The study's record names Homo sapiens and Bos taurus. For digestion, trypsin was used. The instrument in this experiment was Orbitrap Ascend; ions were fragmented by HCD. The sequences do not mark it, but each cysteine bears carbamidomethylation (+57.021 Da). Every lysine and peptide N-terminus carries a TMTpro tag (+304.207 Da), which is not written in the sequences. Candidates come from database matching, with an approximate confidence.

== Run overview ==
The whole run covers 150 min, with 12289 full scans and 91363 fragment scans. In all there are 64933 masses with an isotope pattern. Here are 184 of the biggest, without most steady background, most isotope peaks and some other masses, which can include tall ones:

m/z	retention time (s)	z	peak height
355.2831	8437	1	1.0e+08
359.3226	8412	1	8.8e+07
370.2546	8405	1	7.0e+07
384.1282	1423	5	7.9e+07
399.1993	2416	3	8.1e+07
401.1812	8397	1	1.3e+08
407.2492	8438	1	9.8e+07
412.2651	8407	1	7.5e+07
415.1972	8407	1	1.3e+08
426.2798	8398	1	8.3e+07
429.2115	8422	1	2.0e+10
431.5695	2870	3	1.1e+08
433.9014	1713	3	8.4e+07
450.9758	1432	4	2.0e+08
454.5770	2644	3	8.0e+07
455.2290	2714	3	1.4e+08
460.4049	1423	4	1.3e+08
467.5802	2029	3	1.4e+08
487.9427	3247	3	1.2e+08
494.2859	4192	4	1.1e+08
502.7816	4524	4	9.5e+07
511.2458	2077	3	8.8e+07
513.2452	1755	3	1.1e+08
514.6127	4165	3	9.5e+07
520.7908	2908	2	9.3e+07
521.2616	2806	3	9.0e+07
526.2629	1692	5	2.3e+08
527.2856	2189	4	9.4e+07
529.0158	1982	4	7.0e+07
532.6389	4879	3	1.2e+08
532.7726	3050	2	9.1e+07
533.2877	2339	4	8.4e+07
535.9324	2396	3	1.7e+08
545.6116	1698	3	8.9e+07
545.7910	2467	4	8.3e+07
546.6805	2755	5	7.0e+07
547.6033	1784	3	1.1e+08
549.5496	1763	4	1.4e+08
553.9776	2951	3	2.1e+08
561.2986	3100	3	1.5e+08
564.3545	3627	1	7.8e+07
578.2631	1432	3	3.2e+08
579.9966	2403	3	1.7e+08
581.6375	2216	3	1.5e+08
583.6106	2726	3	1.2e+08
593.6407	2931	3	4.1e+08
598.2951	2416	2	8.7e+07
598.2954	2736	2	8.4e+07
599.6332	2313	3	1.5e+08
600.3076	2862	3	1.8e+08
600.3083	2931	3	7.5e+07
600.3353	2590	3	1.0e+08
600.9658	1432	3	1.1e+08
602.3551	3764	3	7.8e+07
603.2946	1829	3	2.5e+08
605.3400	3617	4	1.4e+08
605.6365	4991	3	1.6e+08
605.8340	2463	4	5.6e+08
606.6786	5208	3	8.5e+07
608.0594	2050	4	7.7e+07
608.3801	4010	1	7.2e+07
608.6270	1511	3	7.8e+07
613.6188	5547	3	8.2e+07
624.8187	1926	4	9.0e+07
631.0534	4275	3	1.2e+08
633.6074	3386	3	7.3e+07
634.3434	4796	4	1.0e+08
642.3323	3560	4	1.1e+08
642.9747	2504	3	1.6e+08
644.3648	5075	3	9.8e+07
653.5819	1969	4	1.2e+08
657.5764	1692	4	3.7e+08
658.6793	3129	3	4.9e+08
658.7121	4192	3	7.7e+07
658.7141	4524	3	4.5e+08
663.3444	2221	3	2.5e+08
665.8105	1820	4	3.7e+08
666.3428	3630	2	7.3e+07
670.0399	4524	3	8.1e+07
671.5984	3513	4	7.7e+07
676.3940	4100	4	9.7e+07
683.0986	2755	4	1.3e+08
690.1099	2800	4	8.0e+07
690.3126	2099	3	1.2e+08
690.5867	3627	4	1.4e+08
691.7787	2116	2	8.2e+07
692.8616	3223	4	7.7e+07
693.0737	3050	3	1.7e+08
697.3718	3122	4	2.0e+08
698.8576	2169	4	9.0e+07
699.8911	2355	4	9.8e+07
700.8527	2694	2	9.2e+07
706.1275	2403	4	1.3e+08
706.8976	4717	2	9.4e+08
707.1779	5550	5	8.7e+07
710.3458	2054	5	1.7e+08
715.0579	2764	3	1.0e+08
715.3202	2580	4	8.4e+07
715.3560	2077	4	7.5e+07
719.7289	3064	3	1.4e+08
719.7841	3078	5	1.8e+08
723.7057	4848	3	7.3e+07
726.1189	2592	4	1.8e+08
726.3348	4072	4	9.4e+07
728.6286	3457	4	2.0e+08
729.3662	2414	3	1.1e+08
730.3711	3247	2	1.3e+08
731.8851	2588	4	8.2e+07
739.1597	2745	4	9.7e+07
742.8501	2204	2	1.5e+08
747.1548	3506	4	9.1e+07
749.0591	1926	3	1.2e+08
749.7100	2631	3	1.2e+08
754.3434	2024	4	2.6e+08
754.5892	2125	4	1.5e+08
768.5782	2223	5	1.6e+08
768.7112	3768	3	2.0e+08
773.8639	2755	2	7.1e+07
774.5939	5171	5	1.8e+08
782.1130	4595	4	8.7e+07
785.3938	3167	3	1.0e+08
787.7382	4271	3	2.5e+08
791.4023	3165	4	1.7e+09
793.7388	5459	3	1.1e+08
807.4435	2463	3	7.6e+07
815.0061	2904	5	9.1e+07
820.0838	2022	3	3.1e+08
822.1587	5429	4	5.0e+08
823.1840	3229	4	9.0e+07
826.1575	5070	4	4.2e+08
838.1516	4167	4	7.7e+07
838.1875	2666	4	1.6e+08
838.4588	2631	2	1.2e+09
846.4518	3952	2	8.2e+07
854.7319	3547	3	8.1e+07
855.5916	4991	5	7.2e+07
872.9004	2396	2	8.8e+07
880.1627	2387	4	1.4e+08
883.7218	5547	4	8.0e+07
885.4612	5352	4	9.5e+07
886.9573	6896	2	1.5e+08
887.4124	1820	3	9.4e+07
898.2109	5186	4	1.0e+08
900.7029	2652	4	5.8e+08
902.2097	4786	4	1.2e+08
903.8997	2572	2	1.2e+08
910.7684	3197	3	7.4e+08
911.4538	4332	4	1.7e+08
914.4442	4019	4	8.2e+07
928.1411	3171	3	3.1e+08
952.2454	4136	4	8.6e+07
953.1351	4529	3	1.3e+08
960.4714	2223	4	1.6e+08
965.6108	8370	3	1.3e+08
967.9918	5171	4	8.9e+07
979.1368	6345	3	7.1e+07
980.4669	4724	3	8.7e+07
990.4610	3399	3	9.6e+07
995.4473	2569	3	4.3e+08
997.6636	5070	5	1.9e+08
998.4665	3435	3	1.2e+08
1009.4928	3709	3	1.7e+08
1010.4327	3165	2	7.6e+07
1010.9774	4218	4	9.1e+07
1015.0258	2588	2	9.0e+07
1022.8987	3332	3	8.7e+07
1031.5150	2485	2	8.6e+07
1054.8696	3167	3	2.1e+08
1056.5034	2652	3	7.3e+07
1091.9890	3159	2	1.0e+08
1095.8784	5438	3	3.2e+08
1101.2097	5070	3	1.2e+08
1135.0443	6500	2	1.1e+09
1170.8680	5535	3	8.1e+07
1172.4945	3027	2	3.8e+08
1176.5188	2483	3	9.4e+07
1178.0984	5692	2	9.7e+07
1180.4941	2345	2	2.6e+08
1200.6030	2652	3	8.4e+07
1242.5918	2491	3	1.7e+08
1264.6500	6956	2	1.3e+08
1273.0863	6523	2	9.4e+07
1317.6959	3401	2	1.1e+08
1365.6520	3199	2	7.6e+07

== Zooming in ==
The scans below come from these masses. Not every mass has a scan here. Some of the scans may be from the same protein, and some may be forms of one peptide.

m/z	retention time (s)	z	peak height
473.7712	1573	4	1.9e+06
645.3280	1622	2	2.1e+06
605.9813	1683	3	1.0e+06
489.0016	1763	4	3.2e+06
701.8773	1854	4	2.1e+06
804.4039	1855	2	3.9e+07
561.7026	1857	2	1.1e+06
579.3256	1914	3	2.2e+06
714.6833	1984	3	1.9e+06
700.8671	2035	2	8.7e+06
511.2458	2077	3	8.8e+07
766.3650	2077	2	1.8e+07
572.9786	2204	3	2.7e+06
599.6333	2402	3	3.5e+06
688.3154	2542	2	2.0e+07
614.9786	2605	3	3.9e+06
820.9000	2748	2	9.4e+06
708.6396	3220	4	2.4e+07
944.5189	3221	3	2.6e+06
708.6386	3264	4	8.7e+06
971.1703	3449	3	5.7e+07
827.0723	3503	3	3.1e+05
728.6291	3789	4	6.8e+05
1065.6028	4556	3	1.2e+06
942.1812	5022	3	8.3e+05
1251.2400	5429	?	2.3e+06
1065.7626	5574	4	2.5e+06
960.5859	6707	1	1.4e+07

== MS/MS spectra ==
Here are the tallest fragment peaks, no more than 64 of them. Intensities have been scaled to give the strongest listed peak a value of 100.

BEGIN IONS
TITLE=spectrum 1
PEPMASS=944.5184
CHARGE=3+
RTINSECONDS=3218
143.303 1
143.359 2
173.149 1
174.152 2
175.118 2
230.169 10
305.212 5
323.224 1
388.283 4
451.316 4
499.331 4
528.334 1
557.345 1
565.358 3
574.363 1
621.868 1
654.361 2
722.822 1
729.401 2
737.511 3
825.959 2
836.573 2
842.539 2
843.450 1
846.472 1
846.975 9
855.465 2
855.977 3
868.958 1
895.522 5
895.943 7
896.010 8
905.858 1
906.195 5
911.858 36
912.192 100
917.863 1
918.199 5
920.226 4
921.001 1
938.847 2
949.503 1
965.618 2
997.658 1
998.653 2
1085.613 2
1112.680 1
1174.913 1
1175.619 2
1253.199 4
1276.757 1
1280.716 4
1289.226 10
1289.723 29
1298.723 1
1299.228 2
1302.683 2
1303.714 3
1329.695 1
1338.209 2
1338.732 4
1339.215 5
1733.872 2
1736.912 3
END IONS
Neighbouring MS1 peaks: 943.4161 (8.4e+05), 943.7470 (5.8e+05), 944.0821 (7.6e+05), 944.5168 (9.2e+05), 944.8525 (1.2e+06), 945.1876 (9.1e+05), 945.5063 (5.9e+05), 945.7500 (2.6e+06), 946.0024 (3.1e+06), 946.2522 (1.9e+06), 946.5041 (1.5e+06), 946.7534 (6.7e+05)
Plausible peptides:
1. KVELS(+79.97)ESEEDKGGK, 98%
Ion assignments: 305.21 [whole tag]; 451.32 [y1]; 499.33 [y4++]; 565.36 [y3]; 574.36 [b5-H3PO4++]; 729.40 [y8++]; 737.51 [b1]; 836.57 [b2]; 868.96 [b10-H3PO4++]; 911.86 [prec-H3PO4+++]; 912.19 [prec-H3PO4+++ 13C]; 938.85 [prec-NH3+++]; 949.50 [y12-H3PO4++]; 965.62 [b3]; 997.66 [y4]; 1112.68 [y5]; 1276.76 [b6-H3PO4]; 1736.91 [b10-H3PO4]

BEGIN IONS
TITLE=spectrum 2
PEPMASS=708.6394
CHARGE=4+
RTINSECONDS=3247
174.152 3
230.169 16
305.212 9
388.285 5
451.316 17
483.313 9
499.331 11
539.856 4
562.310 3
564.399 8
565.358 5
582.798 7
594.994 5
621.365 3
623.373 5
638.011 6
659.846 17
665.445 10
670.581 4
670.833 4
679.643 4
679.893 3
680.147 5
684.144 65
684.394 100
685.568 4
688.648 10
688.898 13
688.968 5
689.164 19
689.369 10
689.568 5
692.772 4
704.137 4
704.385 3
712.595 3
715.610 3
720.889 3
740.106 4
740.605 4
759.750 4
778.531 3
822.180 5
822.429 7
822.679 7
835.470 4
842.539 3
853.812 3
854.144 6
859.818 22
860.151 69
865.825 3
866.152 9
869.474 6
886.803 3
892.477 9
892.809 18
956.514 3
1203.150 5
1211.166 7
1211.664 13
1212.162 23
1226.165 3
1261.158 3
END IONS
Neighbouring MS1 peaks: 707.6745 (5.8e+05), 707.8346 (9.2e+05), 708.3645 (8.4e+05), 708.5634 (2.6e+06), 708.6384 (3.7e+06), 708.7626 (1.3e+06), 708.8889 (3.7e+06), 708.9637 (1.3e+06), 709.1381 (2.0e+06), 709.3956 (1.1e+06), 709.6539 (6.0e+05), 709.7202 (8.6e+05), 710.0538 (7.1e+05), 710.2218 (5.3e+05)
Plausible peptides:
1. KVELSES(+79.97)EEDKGGK, 50%
2. KVELS(+79.97)ESEEDKGGK, 40%
These differ only in where the modification sits.
Ion assignments for the leading candidate: 305.21 [whole tag]; 451.32 [y1]; 483.31 [b3++]; 499.33 [y4++]; 539.86 [b4++]; 565.36 [y3]; 621.37 [y6++]; 684.14 [prec-H3PO4++++]; 684.39 [prec-H3PO4++++ 13C]; 704.14 [prec-H2O++++]; 704.39 [prec-NH3++++]

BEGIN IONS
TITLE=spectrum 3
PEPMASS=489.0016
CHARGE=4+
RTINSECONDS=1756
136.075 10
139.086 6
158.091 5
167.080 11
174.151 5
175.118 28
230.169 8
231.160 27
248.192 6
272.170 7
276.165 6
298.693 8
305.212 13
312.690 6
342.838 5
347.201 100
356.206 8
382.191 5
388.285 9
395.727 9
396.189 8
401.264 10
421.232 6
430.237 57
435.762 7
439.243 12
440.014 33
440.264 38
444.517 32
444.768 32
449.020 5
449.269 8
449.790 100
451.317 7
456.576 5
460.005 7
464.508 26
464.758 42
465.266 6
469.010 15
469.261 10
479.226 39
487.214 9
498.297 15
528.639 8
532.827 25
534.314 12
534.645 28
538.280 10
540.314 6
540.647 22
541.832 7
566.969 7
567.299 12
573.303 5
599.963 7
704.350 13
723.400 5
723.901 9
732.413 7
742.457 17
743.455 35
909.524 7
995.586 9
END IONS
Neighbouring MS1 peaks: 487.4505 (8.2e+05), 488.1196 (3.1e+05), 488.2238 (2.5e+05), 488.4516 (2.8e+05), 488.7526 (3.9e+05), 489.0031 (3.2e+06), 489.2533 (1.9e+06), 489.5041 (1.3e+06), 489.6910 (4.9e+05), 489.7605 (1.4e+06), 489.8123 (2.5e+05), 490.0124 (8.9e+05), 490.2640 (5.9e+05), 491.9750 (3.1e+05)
Plausible peptides:
1. RYS(+79.97)PS(+79.97)PPPKR, 99%
Ion assignments: 136.08 [Imm-Y]; 158.09 [y1-NH3]; 175.12 [y1]; 231.16 [b1++]; 305.21 [whole tag]; 312.69 [b2++]; 347.20 [b3-H3PO4++]; 395.73 [b4-H3PO4++]; 396.19 [b3++]; 401.26 [y4++]; 449.79 [y5++]; 464.51 [prec-H3PO4++++]; 464.76 [prec-H3PO4++++ 13C]; 479.23 [b5-H3PO4++]; 532.83 [y7-H3PO4++]; 573.30 [y7-NH3++]

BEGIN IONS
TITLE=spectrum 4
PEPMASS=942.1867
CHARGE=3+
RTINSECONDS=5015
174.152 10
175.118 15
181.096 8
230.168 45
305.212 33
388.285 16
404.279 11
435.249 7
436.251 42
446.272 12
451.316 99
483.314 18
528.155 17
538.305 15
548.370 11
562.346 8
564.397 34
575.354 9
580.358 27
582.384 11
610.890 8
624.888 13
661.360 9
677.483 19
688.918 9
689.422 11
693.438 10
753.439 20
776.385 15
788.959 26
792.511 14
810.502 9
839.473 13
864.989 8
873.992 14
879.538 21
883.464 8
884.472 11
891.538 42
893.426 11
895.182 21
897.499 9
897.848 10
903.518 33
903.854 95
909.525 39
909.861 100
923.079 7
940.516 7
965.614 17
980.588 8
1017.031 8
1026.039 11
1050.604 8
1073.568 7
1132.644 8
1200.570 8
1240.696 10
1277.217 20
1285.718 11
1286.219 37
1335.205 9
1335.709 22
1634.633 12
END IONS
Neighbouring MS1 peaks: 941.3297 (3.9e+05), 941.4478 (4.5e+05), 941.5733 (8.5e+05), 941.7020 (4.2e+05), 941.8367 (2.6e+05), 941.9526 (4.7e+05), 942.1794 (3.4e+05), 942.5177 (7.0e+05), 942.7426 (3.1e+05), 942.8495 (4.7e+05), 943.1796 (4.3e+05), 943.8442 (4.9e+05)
Plausible peptides:
1. VKEPSVQEATS(+79.97)TSDILK, 90%
2. VKEPSVQEAT(+79.97)STSDILK, 10%
These differ only in where the modification sits.
Ion assignments for the leading candidate: 305.21 [whole tag]; 404.28 [b1]; 451.32 [y1]; 483.31 [b3++]; 564.40 [y2]; 575.35 [b5++]; 624.89 [b6++]; 677.48 [y3]; 688.92 [b7++]; 689.42 [b7++ 13C]; 753.44 [b8++]; 788.96 [b9++]; 792.51 [y4]; 839.47 [b10++]; 873.99 [b11-H3PO4++]; 879.54 [y5]; 909.53 [prec-H3PO4+++]; 909.86 [prec-H3PO4+++ 13C]; 965.61 [b3]; 980.59 [y6]

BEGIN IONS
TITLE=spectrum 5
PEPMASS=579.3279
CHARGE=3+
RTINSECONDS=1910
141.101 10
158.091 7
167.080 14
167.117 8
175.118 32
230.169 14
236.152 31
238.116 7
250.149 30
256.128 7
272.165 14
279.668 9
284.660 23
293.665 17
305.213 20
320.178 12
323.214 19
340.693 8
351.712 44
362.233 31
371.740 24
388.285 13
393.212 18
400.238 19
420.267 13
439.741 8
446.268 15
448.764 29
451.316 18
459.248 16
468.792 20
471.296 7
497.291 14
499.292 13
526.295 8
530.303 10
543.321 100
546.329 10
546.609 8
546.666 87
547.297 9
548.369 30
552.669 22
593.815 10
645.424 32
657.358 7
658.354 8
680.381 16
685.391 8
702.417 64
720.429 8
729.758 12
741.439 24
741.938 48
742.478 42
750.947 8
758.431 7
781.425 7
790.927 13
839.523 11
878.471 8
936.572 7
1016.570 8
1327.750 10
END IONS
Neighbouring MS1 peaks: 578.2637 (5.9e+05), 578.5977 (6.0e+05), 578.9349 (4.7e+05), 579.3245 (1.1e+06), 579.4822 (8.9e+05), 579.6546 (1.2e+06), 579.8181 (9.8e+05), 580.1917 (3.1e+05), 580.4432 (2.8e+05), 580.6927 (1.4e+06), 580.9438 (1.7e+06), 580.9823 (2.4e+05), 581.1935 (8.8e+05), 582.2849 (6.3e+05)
Plausible peptides:
1. RTAS(+79.97)PPPPPK, 98%
Ion assignments: 305.21 [whole tag]; 323.21 [y3++]; 351.71 [b4-H3PO4++]; 371.74 [y4++]; 400.24 [b5-H3PO4++]; 420.27 [y5++]; 448.76 [b6-H3PO4++]; 451.32 [y1]; 468.79 [y6++]; 497.29 [b7-H3PO4++]; 546.67 [prec-H3PO4+++]; 548.37 [y2]; 645.42 [y3]; 702.42 [b4-H3PO4]; 742.48 [y4]; 839.52 [y5]; 936.57 [y6]

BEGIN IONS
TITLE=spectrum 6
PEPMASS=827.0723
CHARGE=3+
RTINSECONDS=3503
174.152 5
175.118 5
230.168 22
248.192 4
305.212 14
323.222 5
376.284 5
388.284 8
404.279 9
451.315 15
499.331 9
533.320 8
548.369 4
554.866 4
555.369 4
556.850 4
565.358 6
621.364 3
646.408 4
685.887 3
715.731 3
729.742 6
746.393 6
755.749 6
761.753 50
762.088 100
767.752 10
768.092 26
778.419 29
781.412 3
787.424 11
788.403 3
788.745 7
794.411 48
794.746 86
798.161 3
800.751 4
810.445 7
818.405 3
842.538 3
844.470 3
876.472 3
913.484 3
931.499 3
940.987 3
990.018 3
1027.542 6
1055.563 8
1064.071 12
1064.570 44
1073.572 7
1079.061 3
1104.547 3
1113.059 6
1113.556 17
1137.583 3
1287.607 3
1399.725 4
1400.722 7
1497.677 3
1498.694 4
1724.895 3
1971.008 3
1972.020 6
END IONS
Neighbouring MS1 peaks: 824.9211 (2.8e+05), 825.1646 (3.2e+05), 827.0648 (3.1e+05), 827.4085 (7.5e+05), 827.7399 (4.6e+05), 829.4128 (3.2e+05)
Against scan 1, this peptide measures about 352.34 Da lighter. The peaks in common include that scan's y1, y3 and y4++.
Plausible peptides:
1. VELS(+79.97)ES(+79.97)EEDKGGK, 99%
Ion assignments: 305.21 [whole tag]; 376.28 [a1]; 404.28 [b1]; 451.32 [y1]; 499.33 [y4++]; 533.32 [b2]; 556.85 [y5++]; 565.36 [y3]; 621.36 [y6++]; 646.41 [b3]; 685.89 [y7++]; 794.41 [prec-H3PO4+++]; 794.75 [prec-H3PO4+++ 13C]; 844.47 [b5-H3PO4]

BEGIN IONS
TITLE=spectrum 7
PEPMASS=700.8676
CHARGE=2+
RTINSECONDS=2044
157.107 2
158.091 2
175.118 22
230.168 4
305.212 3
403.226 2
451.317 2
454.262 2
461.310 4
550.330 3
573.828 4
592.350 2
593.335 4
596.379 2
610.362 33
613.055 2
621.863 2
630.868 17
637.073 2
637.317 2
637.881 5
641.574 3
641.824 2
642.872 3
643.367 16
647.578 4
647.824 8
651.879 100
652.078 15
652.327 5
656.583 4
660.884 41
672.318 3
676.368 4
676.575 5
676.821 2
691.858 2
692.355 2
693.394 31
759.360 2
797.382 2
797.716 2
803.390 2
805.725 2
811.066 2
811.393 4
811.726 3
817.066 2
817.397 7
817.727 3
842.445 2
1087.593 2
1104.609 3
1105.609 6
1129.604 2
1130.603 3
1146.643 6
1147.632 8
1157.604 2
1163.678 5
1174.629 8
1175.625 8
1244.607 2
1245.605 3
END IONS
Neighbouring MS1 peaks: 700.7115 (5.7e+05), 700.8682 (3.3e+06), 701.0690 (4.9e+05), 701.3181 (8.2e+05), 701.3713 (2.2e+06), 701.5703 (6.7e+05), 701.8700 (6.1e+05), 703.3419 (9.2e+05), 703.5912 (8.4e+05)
Plausible peptides:
1. RYS(+79.97)PPIQR, 90%
Ion assignments: 157.11 [y1-H2O]; 158.09 [y1-NH3]; 175.12 [y1]; 305.21 [whole tag]; 461.31 [b1]; 593.34 [y5-NH3]; 596.38 [a2]; 610.36 [y5]; 651.88 [prec-H3PO4++]; 691.86 [prec-H2O++]; 692.36 [prec-NH3++]; 693.39 [b3-H3PO4]; 759.36 [y6-H2O]; 842.45 [y7-H3PO4]

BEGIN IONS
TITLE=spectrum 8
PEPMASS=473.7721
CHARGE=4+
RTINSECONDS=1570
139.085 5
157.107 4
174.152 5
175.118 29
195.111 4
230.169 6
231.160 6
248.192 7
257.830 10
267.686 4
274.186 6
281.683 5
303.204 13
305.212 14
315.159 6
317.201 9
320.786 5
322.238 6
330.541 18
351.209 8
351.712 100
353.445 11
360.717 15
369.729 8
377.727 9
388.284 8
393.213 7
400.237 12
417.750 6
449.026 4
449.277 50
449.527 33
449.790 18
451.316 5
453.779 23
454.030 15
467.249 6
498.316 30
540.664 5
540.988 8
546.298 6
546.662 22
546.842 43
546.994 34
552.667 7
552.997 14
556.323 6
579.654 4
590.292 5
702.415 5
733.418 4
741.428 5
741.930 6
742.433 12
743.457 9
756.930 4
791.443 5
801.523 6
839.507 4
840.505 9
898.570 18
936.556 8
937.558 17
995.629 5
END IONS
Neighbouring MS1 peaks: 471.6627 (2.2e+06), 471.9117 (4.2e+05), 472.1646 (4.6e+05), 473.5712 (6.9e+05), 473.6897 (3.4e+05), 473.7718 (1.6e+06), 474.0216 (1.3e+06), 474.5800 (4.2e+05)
Relative to scan 5, the neutral mass is about 156.10 Da heavier. Moved by the same mass, divided by the ion's charge: that scan's y3 to 801.52 (y4 here), y4 to 898.57 (y5 here), y4++ to 449.79 (y5++ here), y5 to 995.63 (y6 here), y5++ to 498.32 (y6++ here).
Plausible peptides:
1. RTAS(+79.97)PPPPPKR, 99%
Ion assignments: 157.11 [y1-H2O]; 175.12 [y1]; 195.11 [internal PP]; 231.16 [b1++]; 281.68 [b2++]; 305.21 [whole tag]; 317.20 [b3++]; 351.71 [b4-H3PO4++]; 400.24 [b5-H3PO4++]; 449.28 [prec-H3PO4++++]; 449.53 [prec-H3PO4++++ 13C]; 449.79 [y5++]; 498.32 [y6++]; 546.84 [y7++]; 702.42 [b4-H3PO4]; 801.52 [y4]; 898.57 [y5]; 995.63 [y6]

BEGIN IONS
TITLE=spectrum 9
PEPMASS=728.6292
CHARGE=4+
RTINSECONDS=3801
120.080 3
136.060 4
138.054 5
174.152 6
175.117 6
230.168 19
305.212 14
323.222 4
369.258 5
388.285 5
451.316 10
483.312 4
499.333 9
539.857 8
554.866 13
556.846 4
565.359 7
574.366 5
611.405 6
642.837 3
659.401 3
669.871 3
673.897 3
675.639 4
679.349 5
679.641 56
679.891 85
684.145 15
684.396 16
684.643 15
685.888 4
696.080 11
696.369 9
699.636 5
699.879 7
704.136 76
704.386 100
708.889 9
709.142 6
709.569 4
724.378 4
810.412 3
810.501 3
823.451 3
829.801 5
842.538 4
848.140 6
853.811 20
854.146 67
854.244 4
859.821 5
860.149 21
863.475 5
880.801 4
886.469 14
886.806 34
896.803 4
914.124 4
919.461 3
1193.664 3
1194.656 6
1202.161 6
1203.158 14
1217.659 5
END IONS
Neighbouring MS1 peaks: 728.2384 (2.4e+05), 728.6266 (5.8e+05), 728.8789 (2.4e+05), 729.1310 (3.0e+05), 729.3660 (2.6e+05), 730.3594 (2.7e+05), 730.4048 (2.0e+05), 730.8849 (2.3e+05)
Relative to scan 1, the neutral mass is about 79.95 Da heavier. Shared peaks include scan 1's y1, y3 and y4++.
Plausible peptides:
1. KVELS(+79.97)ES(+79.97)EEDKGGK, 99%
Ion assignments: 305.21 [whole tag]; 369.26 [b1++]; 451.32 [y1]; 483.31 [b3++]; 499.33 [y4++]; 539.86 [b4++]; 556.85 [y5++]; 565.36 [y3]; 574.37 [b5-H3PO4++]; 685.89 [y7++]; 704.14 [prec-H3PO4++++]; 704.39 [prec-H3PO4++++ 13C]; 724.38 [prec-NH3++++]

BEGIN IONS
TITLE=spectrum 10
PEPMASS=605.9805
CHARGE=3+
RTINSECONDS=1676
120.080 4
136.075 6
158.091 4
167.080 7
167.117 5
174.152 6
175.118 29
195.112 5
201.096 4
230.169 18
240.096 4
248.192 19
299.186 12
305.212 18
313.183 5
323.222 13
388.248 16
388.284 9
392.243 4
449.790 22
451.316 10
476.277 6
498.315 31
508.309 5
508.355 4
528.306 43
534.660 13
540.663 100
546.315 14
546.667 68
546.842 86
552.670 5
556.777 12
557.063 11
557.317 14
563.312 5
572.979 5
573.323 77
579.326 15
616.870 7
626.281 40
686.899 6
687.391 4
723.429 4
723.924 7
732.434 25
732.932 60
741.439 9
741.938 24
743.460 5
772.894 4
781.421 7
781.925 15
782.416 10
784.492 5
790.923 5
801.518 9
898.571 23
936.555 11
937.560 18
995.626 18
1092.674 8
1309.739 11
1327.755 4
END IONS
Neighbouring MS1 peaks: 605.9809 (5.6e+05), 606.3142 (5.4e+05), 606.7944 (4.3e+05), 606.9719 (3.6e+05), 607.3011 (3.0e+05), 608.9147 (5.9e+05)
Relative to scan 8, this peptide measures about 76.14 Da lighter. Recurring here: that scan's y1, y4, y5, y5++, y6, y6++ and y7++.
Plausible peptides:
1. T(+79.97)AS(+79.97)PPPPPKR, 99%
Ion assignments: 158.09 [y1-NH3]; 175.12 [y1]; 305.21 [whole tag]; 449.79 [y5++]; 498.32 [y6++]; 546.84 [y7++]; 573.32 [prec-H3PO4+++]; 616.87 [y9-H3PO4++]; 626.28 [b3-H3PO4]; 784.49 [y4-NH3]; 801.52 [y4]; 898.57 [y5]; 995.63 [y6]; 1092.67 [y7]

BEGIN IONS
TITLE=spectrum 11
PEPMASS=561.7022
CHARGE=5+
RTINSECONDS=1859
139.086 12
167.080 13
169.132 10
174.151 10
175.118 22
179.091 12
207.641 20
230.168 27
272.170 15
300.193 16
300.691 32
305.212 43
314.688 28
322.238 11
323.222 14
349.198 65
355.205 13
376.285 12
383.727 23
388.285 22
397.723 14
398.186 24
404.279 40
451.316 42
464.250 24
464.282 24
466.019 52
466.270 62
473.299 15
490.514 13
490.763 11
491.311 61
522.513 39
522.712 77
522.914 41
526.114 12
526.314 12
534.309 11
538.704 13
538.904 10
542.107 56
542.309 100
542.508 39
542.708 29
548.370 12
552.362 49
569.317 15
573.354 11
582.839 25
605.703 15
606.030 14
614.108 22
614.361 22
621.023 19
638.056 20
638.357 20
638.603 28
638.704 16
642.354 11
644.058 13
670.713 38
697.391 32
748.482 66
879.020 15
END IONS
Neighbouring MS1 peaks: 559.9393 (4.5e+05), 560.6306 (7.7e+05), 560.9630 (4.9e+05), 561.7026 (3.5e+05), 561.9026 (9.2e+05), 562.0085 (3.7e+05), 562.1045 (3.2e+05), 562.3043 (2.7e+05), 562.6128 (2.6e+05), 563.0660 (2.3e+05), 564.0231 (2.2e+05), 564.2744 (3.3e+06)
Plausible peptides:
1. VSHS(+79.97)PPPKQRSS(+79.97)PVTK, 75%
2. VSHS(+79.97)PPPKQRS(+79.97)SPVTK, 20%
These differ only in where the modification sits.
Ion assignments for the leading candidate: 305.21 [whole tag]; 314.69 [b3++]; 349.20 [b4-H3PO4++]; 376.29 [a1]; 397.72 [b5-H3PO4++]; 398.19 [b4++]; 404.28 [b1]; 451.32 [y1]; 473.30 [b2-H2O]; 491.31 [b2]; 542.11 [prec-H3PO4^5]; 542.31 [prec-H3PO4^5 13C]; 542.51 [prec-H3PO4^5 13C2]; 542.71 [prec-H3PO4^5 13C3]; 552.36 [y2]; 638.36 [y11+++]; 670.71 [y12+++]; 697.39 [b4-H3PO4]; 748.48 [y4]

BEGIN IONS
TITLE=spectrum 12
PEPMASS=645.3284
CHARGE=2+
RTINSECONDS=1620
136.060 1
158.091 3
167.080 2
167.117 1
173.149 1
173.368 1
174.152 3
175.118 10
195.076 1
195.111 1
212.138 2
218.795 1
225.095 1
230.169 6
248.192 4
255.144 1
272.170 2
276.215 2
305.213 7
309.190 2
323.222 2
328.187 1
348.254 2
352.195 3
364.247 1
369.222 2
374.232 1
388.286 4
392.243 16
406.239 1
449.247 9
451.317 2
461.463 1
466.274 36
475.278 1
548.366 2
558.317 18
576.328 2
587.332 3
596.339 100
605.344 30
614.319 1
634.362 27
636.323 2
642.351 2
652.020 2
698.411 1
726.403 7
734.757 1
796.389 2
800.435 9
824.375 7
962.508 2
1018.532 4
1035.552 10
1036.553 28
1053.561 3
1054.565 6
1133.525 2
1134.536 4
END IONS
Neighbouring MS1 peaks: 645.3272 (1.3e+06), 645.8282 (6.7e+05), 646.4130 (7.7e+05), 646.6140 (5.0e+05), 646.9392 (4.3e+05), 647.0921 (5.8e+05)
Plausible peptides:
1. SPS(+79.97)PAPPPR, 98%
Ion assignments: 158.09 [y1-NH3]; 167.12 [internal PP-CO]; 175.12 [y1]; 195.11 [internal PP]; 255.14 [y2-NH3]; 272.17 [y2]; 305.21 [whole tag]; 352.20 [y3-NH3]; 364.25 [a1]; 369.22 [y3]; 392.24 [b1]; 449.25 [y4-NH3]; 466.27 [y4]; 558.32 [b3-H3PO4]; 596.34 [prec-H3PO4++]; 634.36 [y6]; 636.32 [prec-H2O++]; 726.40 [b5-H3PO4]; 796.39 [a5]; 800.44 [y8-H3PO4]; 824.38 [b5]

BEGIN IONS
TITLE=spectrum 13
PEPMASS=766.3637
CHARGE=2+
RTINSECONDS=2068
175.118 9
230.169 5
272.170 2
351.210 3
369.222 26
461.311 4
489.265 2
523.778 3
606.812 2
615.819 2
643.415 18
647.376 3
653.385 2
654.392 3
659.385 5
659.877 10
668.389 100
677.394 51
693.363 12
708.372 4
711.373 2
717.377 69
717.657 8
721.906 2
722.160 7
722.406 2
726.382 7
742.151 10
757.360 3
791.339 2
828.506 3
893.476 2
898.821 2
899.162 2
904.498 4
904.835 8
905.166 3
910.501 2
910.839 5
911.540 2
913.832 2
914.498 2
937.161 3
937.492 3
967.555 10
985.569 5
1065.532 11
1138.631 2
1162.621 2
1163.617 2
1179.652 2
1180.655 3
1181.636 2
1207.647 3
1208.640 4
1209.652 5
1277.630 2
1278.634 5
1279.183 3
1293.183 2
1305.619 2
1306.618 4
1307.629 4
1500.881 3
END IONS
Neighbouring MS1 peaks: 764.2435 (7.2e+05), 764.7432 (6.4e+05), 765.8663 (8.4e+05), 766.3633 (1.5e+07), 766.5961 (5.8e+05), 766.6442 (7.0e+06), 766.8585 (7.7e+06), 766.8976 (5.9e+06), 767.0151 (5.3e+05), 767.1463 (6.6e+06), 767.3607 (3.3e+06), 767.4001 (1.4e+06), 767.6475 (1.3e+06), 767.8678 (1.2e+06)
Plausible peptides:
1. RLS(+79.97)PSAS(+79.97)PPR, 90%
2. RLS(+79.97)PS(+79.97)ASPPR, 5%
These differ only in where the modification sits.
Ion assignments for the leading candidate: 175.12 [y1]; 272.17 [y2]; 351.21 [y3-H2O]; 369.22 [y3]; 461.31 [b1]; 643.42 [b3-H3PO4]; 693.36 [y7-H3PO4]; 717.38 [prec-H3PO4++]; 757.36 [prec-H2O++]; 791.34 [y7]; 1065.53 [b7-H3PO4]

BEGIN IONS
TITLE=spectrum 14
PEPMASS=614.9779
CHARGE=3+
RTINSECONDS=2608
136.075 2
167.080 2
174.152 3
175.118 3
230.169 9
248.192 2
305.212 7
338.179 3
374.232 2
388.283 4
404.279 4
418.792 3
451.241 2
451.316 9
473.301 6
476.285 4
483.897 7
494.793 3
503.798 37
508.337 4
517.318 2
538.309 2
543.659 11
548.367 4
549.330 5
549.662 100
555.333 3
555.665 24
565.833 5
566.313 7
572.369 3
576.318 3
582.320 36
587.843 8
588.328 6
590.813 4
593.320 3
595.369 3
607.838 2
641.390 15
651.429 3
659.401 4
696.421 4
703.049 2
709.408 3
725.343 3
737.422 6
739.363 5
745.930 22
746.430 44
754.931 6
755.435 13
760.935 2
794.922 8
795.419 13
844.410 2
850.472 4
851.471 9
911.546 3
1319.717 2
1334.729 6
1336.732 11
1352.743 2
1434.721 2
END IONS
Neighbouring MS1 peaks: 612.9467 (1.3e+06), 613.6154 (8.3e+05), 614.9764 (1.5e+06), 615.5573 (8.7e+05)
Plausible peptides:
1. VS(+79.97)VS(+79.97)PGRTSGK, 98%
Ion assignments: 305.21 [whole tag]; 404.28 [b1]; 451.32 [y1]; 473.30 [b2-H3PO4]; 494.79 [y7-H2O++]; 503.80 [y7++]; 508.34 [y2]; 538.31 [y8-H3PO4++]; 572.37 [b3-H3PO4]; 582.32 [prec-H3PO4+++]; 587.84 [y9-H3PO4++]; 595.37 [y3]; 696.42 [y4]; 739.36 [b4-H3PO4]

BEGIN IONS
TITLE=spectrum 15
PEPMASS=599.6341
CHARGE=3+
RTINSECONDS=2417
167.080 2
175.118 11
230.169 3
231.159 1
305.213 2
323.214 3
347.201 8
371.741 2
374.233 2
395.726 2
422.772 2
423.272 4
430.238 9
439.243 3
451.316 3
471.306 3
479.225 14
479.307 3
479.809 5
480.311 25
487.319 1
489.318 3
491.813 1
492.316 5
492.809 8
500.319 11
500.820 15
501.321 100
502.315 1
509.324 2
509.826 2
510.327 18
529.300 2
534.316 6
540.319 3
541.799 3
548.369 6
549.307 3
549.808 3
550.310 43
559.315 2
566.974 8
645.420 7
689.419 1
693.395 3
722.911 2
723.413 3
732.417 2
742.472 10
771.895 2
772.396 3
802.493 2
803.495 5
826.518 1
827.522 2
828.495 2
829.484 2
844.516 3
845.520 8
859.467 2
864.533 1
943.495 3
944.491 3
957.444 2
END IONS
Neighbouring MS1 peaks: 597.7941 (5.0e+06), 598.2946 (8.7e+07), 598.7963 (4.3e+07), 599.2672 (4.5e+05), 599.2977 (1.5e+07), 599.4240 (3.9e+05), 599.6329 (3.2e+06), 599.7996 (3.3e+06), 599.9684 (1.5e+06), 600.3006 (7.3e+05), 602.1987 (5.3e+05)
Against scan 3, the neutral mass is about 156.10 Da lighter. Recurring here: scan 3's b1++. Moved by the same mass, divided by the ion's charge: that scan's y4++ to 323.21 (y3++ here), y5++ to 371.74 (y4++ here).
Plausible peptides:
1. RYS(+79.97)PS(+79.97)PPPK, 99%
Ion assignments: 231.16 [b1++]; 305.21 [whole tag]; 323.21 [y3++]; 347.20 [b3-H3PO4++]; 371.74 [y4++]; 395.73 [b4-H3PO4++]; 451.32 [y1]; 479.23 [b5-H3PO4++]; 548.37 [y2]; 566.97 [prec-H3PO4+++]; 645.42 [y3]; 693.40 [b3-H3PO4]; 742.47 [y4]; 957.44 [b5-H3PO4]

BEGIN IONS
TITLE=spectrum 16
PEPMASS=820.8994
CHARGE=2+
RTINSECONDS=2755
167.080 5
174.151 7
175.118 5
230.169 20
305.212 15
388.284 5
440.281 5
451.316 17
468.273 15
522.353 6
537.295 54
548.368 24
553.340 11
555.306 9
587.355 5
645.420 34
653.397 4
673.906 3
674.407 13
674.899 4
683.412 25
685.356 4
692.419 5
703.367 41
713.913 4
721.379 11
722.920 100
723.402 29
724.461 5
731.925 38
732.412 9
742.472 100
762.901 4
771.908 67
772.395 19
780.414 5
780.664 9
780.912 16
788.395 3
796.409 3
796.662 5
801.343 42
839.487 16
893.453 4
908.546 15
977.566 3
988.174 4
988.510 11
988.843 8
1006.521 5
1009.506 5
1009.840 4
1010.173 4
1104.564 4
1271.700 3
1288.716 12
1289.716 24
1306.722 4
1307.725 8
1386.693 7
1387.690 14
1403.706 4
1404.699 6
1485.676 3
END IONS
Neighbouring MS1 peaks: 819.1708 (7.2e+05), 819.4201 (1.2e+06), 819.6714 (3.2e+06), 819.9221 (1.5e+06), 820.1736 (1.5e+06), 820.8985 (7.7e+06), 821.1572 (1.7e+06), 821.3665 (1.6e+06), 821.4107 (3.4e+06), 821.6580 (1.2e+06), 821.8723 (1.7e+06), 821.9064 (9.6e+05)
Relative to scan 15, this peptide measures about 156.10 Da lighter. Recurring here: scan 15's y1, y2, y3 and y4.
Plausible peptides:
1. YS(+79.97)PS(+79.97)PPPK, 99%
Ion assignments: 305.21 [whole tag]; 440.28 [a1]; 451.32 [y1]; 468.27 [b1]; 537.30 [b2-H3PO4]; 548.37 [y2]; 645.42 [y3]; 724.46 [y4-H2O]; 742.47 [y4]; 771.91 [prec-H3PO4++]; 801.34 [b4-H3PO4]; 908.55 [y6-H3PO4]; 988.51 [y6-H2O]; 1006.52 [y6]

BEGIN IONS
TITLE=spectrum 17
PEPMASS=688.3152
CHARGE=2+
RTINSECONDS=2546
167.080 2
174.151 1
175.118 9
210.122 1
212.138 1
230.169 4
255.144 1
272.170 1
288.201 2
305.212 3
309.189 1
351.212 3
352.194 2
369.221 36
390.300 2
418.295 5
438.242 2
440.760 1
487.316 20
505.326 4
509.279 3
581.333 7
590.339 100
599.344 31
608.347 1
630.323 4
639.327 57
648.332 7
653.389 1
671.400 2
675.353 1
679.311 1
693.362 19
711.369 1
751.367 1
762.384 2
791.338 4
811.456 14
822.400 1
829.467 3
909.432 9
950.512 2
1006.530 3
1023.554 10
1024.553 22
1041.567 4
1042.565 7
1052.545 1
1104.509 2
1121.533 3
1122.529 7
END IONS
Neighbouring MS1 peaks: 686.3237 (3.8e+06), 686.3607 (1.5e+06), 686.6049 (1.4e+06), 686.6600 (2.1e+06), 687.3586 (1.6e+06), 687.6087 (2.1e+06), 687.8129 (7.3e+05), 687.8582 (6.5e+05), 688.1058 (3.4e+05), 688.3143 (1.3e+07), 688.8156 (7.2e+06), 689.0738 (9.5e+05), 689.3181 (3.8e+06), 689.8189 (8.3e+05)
Relative to scan 13, the neutral mass is about 156.10 Da lighter. The peaks in common include scan 13's y1, y2, y3 and y7.
Plausible peptides:
1. LS(+79.97)PSAS(+79.97)PPR, 95%
Ion assignments: 175.12 [y1]; 255.14 [y2-NH3]; 272.17 [y2]; 305.21 [whole tag]; 351.21 [y3-H2O]; 352.19 [y3-NH3]; 369.22 [y3]; 390.30 [a1]; 418.30 [b1]; 438.24 [y4-H3PO4]; 487.32 [b2-H3PO4]; 509.28 [y5-H3PO4]; 639.33 [prec-H3PO4++]; 671.40 [b4-H3PO4]; 679.31 [prec-H2O++]; 693.36 [y7-H3PO4]; 751.37 [b4-H2O]; 791.34 [y7]; 822.40 [b5-H2O]; 909.43 [b6-H3PO4]

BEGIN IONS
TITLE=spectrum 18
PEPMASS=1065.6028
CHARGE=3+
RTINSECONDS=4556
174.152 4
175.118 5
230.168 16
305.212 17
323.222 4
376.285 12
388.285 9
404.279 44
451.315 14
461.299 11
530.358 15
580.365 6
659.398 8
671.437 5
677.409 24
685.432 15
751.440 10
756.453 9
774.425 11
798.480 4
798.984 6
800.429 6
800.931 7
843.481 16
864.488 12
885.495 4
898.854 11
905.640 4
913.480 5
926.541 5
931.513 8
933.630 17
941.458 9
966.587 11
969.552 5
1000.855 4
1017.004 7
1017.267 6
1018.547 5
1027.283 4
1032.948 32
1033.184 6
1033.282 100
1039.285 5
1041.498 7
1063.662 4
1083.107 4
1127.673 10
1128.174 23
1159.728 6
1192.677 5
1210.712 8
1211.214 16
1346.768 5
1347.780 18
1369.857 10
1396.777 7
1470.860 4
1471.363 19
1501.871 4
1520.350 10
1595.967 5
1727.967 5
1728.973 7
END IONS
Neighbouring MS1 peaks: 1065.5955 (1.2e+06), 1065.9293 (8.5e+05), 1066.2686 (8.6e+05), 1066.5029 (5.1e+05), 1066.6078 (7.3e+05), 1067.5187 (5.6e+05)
Plausible peptides:
1. VPKPEPIPEPKEPS(+79.97)PEK, 99%
Ion assignments: 305.21 [whole tag]; 376.29 [a1]; 404.28 [b1]; 451.32 [y1]; 530.36 [internal PK]; 659.40 [y3-H2O]; 677.41 [y3]; 685.43 [b7++]; 751.44 [y8-H3PO4++]; 756.45 [internal PKPE]; 798.48 [b9++]; 798.98 [b9++ 13C]; 800.43 [y8++]; 800.93 [y8++ 13C]; 843.48 [y5-H3PO4]; 864.49 [y10-H3PO4++]; 885.50 [internal PEPKE]; 905.64 [a3]; 913.48 [y10++]; 933.63 [b3]; 941.46 [y5]; 966.59 [internal PKPEPI]; 969.55 [y12-H3PO4++]; 1018.55 [y12++]; 1032.95 [prec-H3PO4+++]; 1033.28 [prec-H3PO4+++ 13C]; 1127.67 [b12++]; 1128.17 [b12++ 13C]; 1159.73 [b5]; 1210.71 [b14-H3PO4++]; 1211.21 [b14-H3PO4++ 13C]; 1369.86 [b7]; 1501.87 [y8-H3PO4]; 1727.97 [y10-H3PO4]; 1728.97 [y10-H3PO4 13C]

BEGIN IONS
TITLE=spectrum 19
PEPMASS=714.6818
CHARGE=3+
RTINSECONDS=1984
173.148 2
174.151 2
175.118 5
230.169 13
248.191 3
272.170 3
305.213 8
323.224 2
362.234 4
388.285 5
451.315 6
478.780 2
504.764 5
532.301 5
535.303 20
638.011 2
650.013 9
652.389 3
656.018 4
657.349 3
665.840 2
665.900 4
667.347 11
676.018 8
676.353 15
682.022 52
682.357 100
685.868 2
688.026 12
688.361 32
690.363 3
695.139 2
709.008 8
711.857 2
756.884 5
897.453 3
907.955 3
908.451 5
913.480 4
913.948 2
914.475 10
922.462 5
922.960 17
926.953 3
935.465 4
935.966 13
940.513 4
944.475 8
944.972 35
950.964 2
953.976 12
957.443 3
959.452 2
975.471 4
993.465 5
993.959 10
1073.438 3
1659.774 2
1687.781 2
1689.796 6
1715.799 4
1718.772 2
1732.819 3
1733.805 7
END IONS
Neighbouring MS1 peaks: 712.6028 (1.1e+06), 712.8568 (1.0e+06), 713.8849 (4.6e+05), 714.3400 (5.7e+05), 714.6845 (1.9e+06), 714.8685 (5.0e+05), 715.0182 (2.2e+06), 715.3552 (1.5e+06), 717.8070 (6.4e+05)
Plausible peptides:
1. GTS(+79.97)AEQDNRFSNK, 75%
2. GT(+79.97)SAEQDNRFSNK, 15%
These differ only in where the modification sits.
Ion assignments for the leading candidate: 305.21 [whole tag]; 362.23 [b1]; 451.32 [y1]; 532.30 [b3-H3PO4]; 535.30 [y6++]; 652.39 [y3]; 682.02 [prec-H3PO4+++]; 682.36 [prec-H3PO4+++ 13C]; 709.01 [prec-NH3+++]; 756.88 [y10++]; 975.47 [b7-H3PO4]; 1073.44 [b7]

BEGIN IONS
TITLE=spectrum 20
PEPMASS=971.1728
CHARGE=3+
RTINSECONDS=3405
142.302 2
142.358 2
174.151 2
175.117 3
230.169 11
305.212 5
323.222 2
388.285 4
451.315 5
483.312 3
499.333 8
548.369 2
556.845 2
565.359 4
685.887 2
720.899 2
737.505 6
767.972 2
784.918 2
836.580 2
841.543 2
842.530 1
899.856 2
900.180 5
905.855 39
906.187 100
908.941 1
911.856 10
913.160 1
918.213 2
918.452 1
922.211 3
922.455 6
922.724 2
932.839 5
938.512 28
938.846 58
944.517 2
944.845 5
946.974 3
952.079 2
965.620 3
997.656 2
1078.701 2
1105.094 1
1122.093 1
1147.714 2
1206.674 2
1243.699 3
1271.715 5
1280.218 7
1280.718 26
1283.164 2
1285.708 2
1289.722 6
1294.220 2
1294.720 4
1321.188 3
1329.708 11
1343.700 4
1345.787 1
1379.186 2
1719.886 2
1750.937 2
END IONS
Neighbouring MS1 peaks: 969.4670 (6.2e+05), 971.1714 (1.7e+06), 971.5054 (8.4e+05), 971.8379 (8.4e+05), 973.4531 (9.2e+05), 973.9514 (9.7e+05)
The same neutral mass as scan 9, at another charge, but 7 min earlier. The peaks in common include scan 9's b3++, y1, y3, y4++, y5++ and y7++.
Plausible peptides:
1. KVELS(+79.97)ES(+79.97)EEDKGGK, 99%
Ion assignments: 305.21 [whole tag]; 451.32 [y1]; 483.31 [b3++]; 499.33 [y4++]; 556.85 [y5++]; 565.36 [y3]; 685.89 [y7++]; 737.51 [b1]; 784.92 [y9-H3PO4++]; 836.58 [b2]; 908.94 [b10-H3PO4++]; 938.51 [prec-H3PO4+++]; 938.85 [prec-H3PO4+++ 13C]; 965.62 [b3]; 997.66 [y4]; 1078.70 [b4]; 1147.71 [b5-H3PO4]

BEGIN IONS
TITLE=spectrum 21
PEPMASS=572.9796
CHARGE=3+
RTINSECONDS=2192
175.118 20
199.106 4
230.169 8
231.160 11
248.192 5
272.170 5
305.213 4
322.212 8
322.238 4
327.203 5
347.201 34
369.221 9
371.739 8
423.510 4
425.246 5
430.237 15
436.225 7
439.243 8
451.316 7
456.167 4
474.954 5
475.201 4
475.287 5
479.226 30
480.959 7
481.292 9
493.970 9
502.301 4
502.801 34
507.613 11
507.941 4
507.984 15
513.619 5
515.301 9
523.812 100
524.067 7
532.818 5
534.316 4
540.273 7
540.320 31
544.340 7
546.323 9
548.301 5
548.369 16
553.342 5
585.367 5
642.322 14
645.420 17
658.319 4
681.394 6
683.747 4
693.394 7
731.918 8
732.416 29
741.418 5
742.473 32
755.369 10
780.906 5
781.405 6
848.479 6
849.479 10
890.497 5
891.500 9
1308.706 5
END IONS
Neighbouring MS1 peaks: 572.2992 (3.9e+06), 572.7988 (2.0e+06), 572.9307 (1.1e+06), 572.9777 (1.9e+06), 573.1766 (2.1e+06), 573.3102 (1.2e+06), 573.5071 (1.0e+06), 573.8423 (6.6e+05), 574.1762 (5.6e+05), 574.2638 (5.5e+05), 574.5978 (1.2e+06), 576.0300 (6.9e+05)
Compared with scan 15, the neutral mass is about 79.96 Da lighter. Recurring here: scan 15's b1++, y1, y2, y3, y4 and y4++.
Plausible peptides:
1. RYS(+79.97)PSPPPK, 98%
Ion assignments: 231.16 [b1++]; 305.21 [whole tag]; 347.20 [b3-H3PO4++]; 371.74 [y4++]; 439.24 [b5-H3PO4++]; 451.32 [y1]; 479.23 [b5-H2O++]; 540.32 [prec-H3PO4+++]; 548.37 [y2]; 645.42 [y3]; 693.39 [b3-H3PO4]; 742.47 [y4]

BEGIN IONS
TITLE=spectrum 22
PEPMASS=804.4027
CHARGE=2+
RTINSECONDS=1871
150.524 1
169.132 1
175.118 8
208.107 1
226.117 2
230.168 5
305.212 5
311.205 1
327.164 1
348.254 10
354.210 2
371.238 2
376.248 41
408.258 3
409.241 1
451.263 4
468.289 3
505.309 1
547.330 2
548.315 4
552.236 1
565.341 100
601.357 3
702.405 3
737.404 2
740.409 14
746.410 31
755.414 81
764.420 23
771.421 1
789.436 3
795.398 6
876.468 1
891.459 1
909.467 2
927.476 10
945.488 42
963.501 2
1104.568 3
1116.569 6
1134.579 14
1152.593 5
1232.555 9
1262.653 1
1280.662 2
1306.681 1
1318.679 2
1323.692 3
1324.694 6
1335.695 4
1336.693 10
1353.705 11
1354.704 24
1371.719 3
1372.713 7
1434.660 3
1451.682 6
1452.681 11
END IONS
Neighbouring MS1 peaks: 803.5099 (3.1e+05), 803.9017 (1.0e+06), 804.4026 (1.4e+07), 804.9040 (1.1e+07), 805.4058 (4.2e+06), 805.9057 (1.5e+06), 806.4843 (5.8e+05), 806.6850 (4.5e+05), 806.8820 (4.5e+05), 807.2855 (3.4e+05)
Plausible peptides:
1. APQTSSS(+79.97)PPPVR, 98%
Ion assignments: 175.12 [y1]; 226.12 [internal PQ]; 305.21 [whole tag]; 327.16 [internal PQT]; 348.25 [a1]; 354.21 [y3-NH3]; 371.24 [y3]; 376.25 [b1]; 451.26 [y4-NH3]; 468.29 [y4]; 548.32 [y5-NH3]; 565.34 [y5]; 601.36 [b3]; 702.41 [b4]; 755.41 [prec-H3PO4++]; 771.42 [b5-H2O]; 789.44 [b5]; 795.40 [prec-H2O++]; 876.47 [b6]; 909.47 [y9-H3PO4]; 945.49 [b7-H3PO4]; 1134.58 [y11-H3PO4]; 1232.56 [y11]

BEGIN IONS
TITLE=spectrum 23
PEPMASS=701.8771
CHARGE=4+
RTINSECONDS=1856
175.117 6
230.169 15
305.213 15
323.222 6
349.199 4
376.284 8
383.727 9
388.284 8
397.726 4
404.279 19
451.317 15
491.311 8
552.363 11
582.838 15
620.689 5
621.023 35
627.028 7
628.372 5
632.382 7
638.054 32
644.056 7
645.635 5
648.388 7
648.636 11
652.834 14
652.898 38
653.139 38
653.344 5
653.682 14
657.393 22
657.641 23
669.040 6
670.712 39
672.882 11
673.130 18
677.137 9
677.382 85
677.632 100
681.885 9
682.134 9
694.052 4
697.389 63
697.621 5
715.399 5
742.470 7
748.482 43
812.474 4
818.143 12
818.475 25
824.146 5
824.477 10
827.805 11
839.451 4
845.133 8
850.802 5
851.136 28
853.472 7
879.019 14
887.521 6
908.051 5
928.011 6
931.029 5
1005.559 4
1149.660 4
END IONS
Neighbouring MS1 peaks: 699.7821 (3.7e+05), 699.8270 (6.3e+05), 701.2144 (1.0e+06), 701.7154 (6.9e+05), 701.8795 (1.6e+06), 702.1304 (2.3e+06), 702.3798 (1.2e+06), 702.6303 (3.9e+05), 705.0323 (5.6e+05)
Plausible peptides:
1. VSHS(+79.97)PPPKQRSS(+79.97)PVTK, 75%
2. VSHS(+79.97)PPPKQRS(+79.97)SPVTK, 20%
These differ only in where the modification sits.
Ion assignments for the leading candidate: 305.21 [whole tag]; 349.20 [b4-H3PO4++]; 376.28 [a1]; 397.73 [b5-H3PO4++]; 404.28 [b1]; 451.32 [y1]; 491.31 [b2]; 552.36 [y2]; 628.37 [b3]; 670.71 [y12+++]; 677.38 [prec-H3PO4++++]; 677.63 [prec-H3PO4++++ 13C]; 697.39 [b4-H3PO4]; 697.62 [prec-NH3++++]; 748.48 [y4]; 908.05 [y11-H3PO4++]; 1005.56 [y12++]

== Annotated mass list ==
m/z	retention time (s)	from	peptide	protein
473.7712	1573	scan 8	RTAS(+79.97)PPPPPKR	SRRM1
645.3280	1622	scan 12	SPS(+79.97)PAPPPR	SRRM1
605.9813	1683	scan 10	T(+79.97)AS(+79.97)PPPPPKR	SRRM1
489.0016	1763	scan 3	RYS(+79.97)PS(+79.97)PPPKR	SRRM1
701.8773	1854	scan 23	VSHS(+79.97)PPPKQRSS(+79.97)PVTK (site uncertain)	SRRM1
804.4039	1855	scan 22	APQTSSS(+79.97)PPPVR	SRRM1
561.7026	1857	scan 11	VSHS(+79.97)PPPKQRSS(+79.97)PVTK (site uncertain)	SRRM1
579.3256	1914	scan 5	RTAS(+79.97)PPPPPK	SRRM1
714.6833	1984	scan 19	GTS(+79.97)AEQDNRFSNK (site uncertain)	SRRM1
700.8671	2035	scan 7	RYS(+79.97)PPIQR	SRRM1
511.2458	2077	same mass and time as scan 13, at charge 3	RLS(+79.97)PSAS(+79.97)PPR (site uncertain)	SRRM1
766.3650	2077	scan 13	RLS(+79.97)PSAS(+79.97)PPR (site uncertain)	SRRM1
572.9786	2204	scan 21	RYS(+79.97)PSPPPK	SRRM1
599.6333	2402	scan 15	RYS(+79.97)PS(+79.97)PPPK	SRRM1
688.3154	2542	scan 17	LS(+79.97)PSAS(+79.97)PPR	SRRM1
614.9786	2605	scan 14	VS(+79.97)VS(+79.97)PGRTSGK	SRRM1
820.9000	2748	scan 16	YS(+79.97)PS(+79.97)PPPK	SRRM1
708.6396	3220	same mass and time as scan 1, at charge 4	KVELS(+79.97)ESEEDKGGK	SRRM1
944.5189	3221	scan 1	KVELS(+79.97)ESEEDKGGK	SRRM1
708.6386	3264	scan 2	KVELSES(+79.97)EEDKGGK (site uncertain)	SRRM1
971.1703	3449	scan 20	KVELS(+79.97)ES(+79.97)EEDKGGK	SRRM1
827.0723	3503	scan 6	VELS(+79.97)ES(+79.97)EEDKGGK	SRRM1
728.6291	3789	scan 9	KVELS(+79.97)ES(+79.97)EEDKGGK	SRRM1
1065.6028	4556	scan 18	VPKPEPIPEPKEPS(+79.97)PEK	SRRM1
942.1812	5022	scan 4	VKEPSVQEATS(+79.97)TSDILK (site uncertain)	SRRM1
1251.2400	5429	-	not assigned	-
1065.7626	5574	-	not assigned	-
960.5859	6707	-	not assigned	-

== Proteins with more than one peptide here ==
- Scans 1, 2, 3, 4, 5, 6, 7, 8, 9, 10, 11, 12, 13, 14, 15, 16, 17, 18, 19, 20, 21, 22 and 23: 18 peptides of Serine/arginine repetitive matrix protein 1 (SRRM1, Q8IYB3). These scans cover residues 8-20, 230-263, 387-396, 428-438, 459-472, 560-568, 595-623, 635-650 and 690-701 of its 904 residues.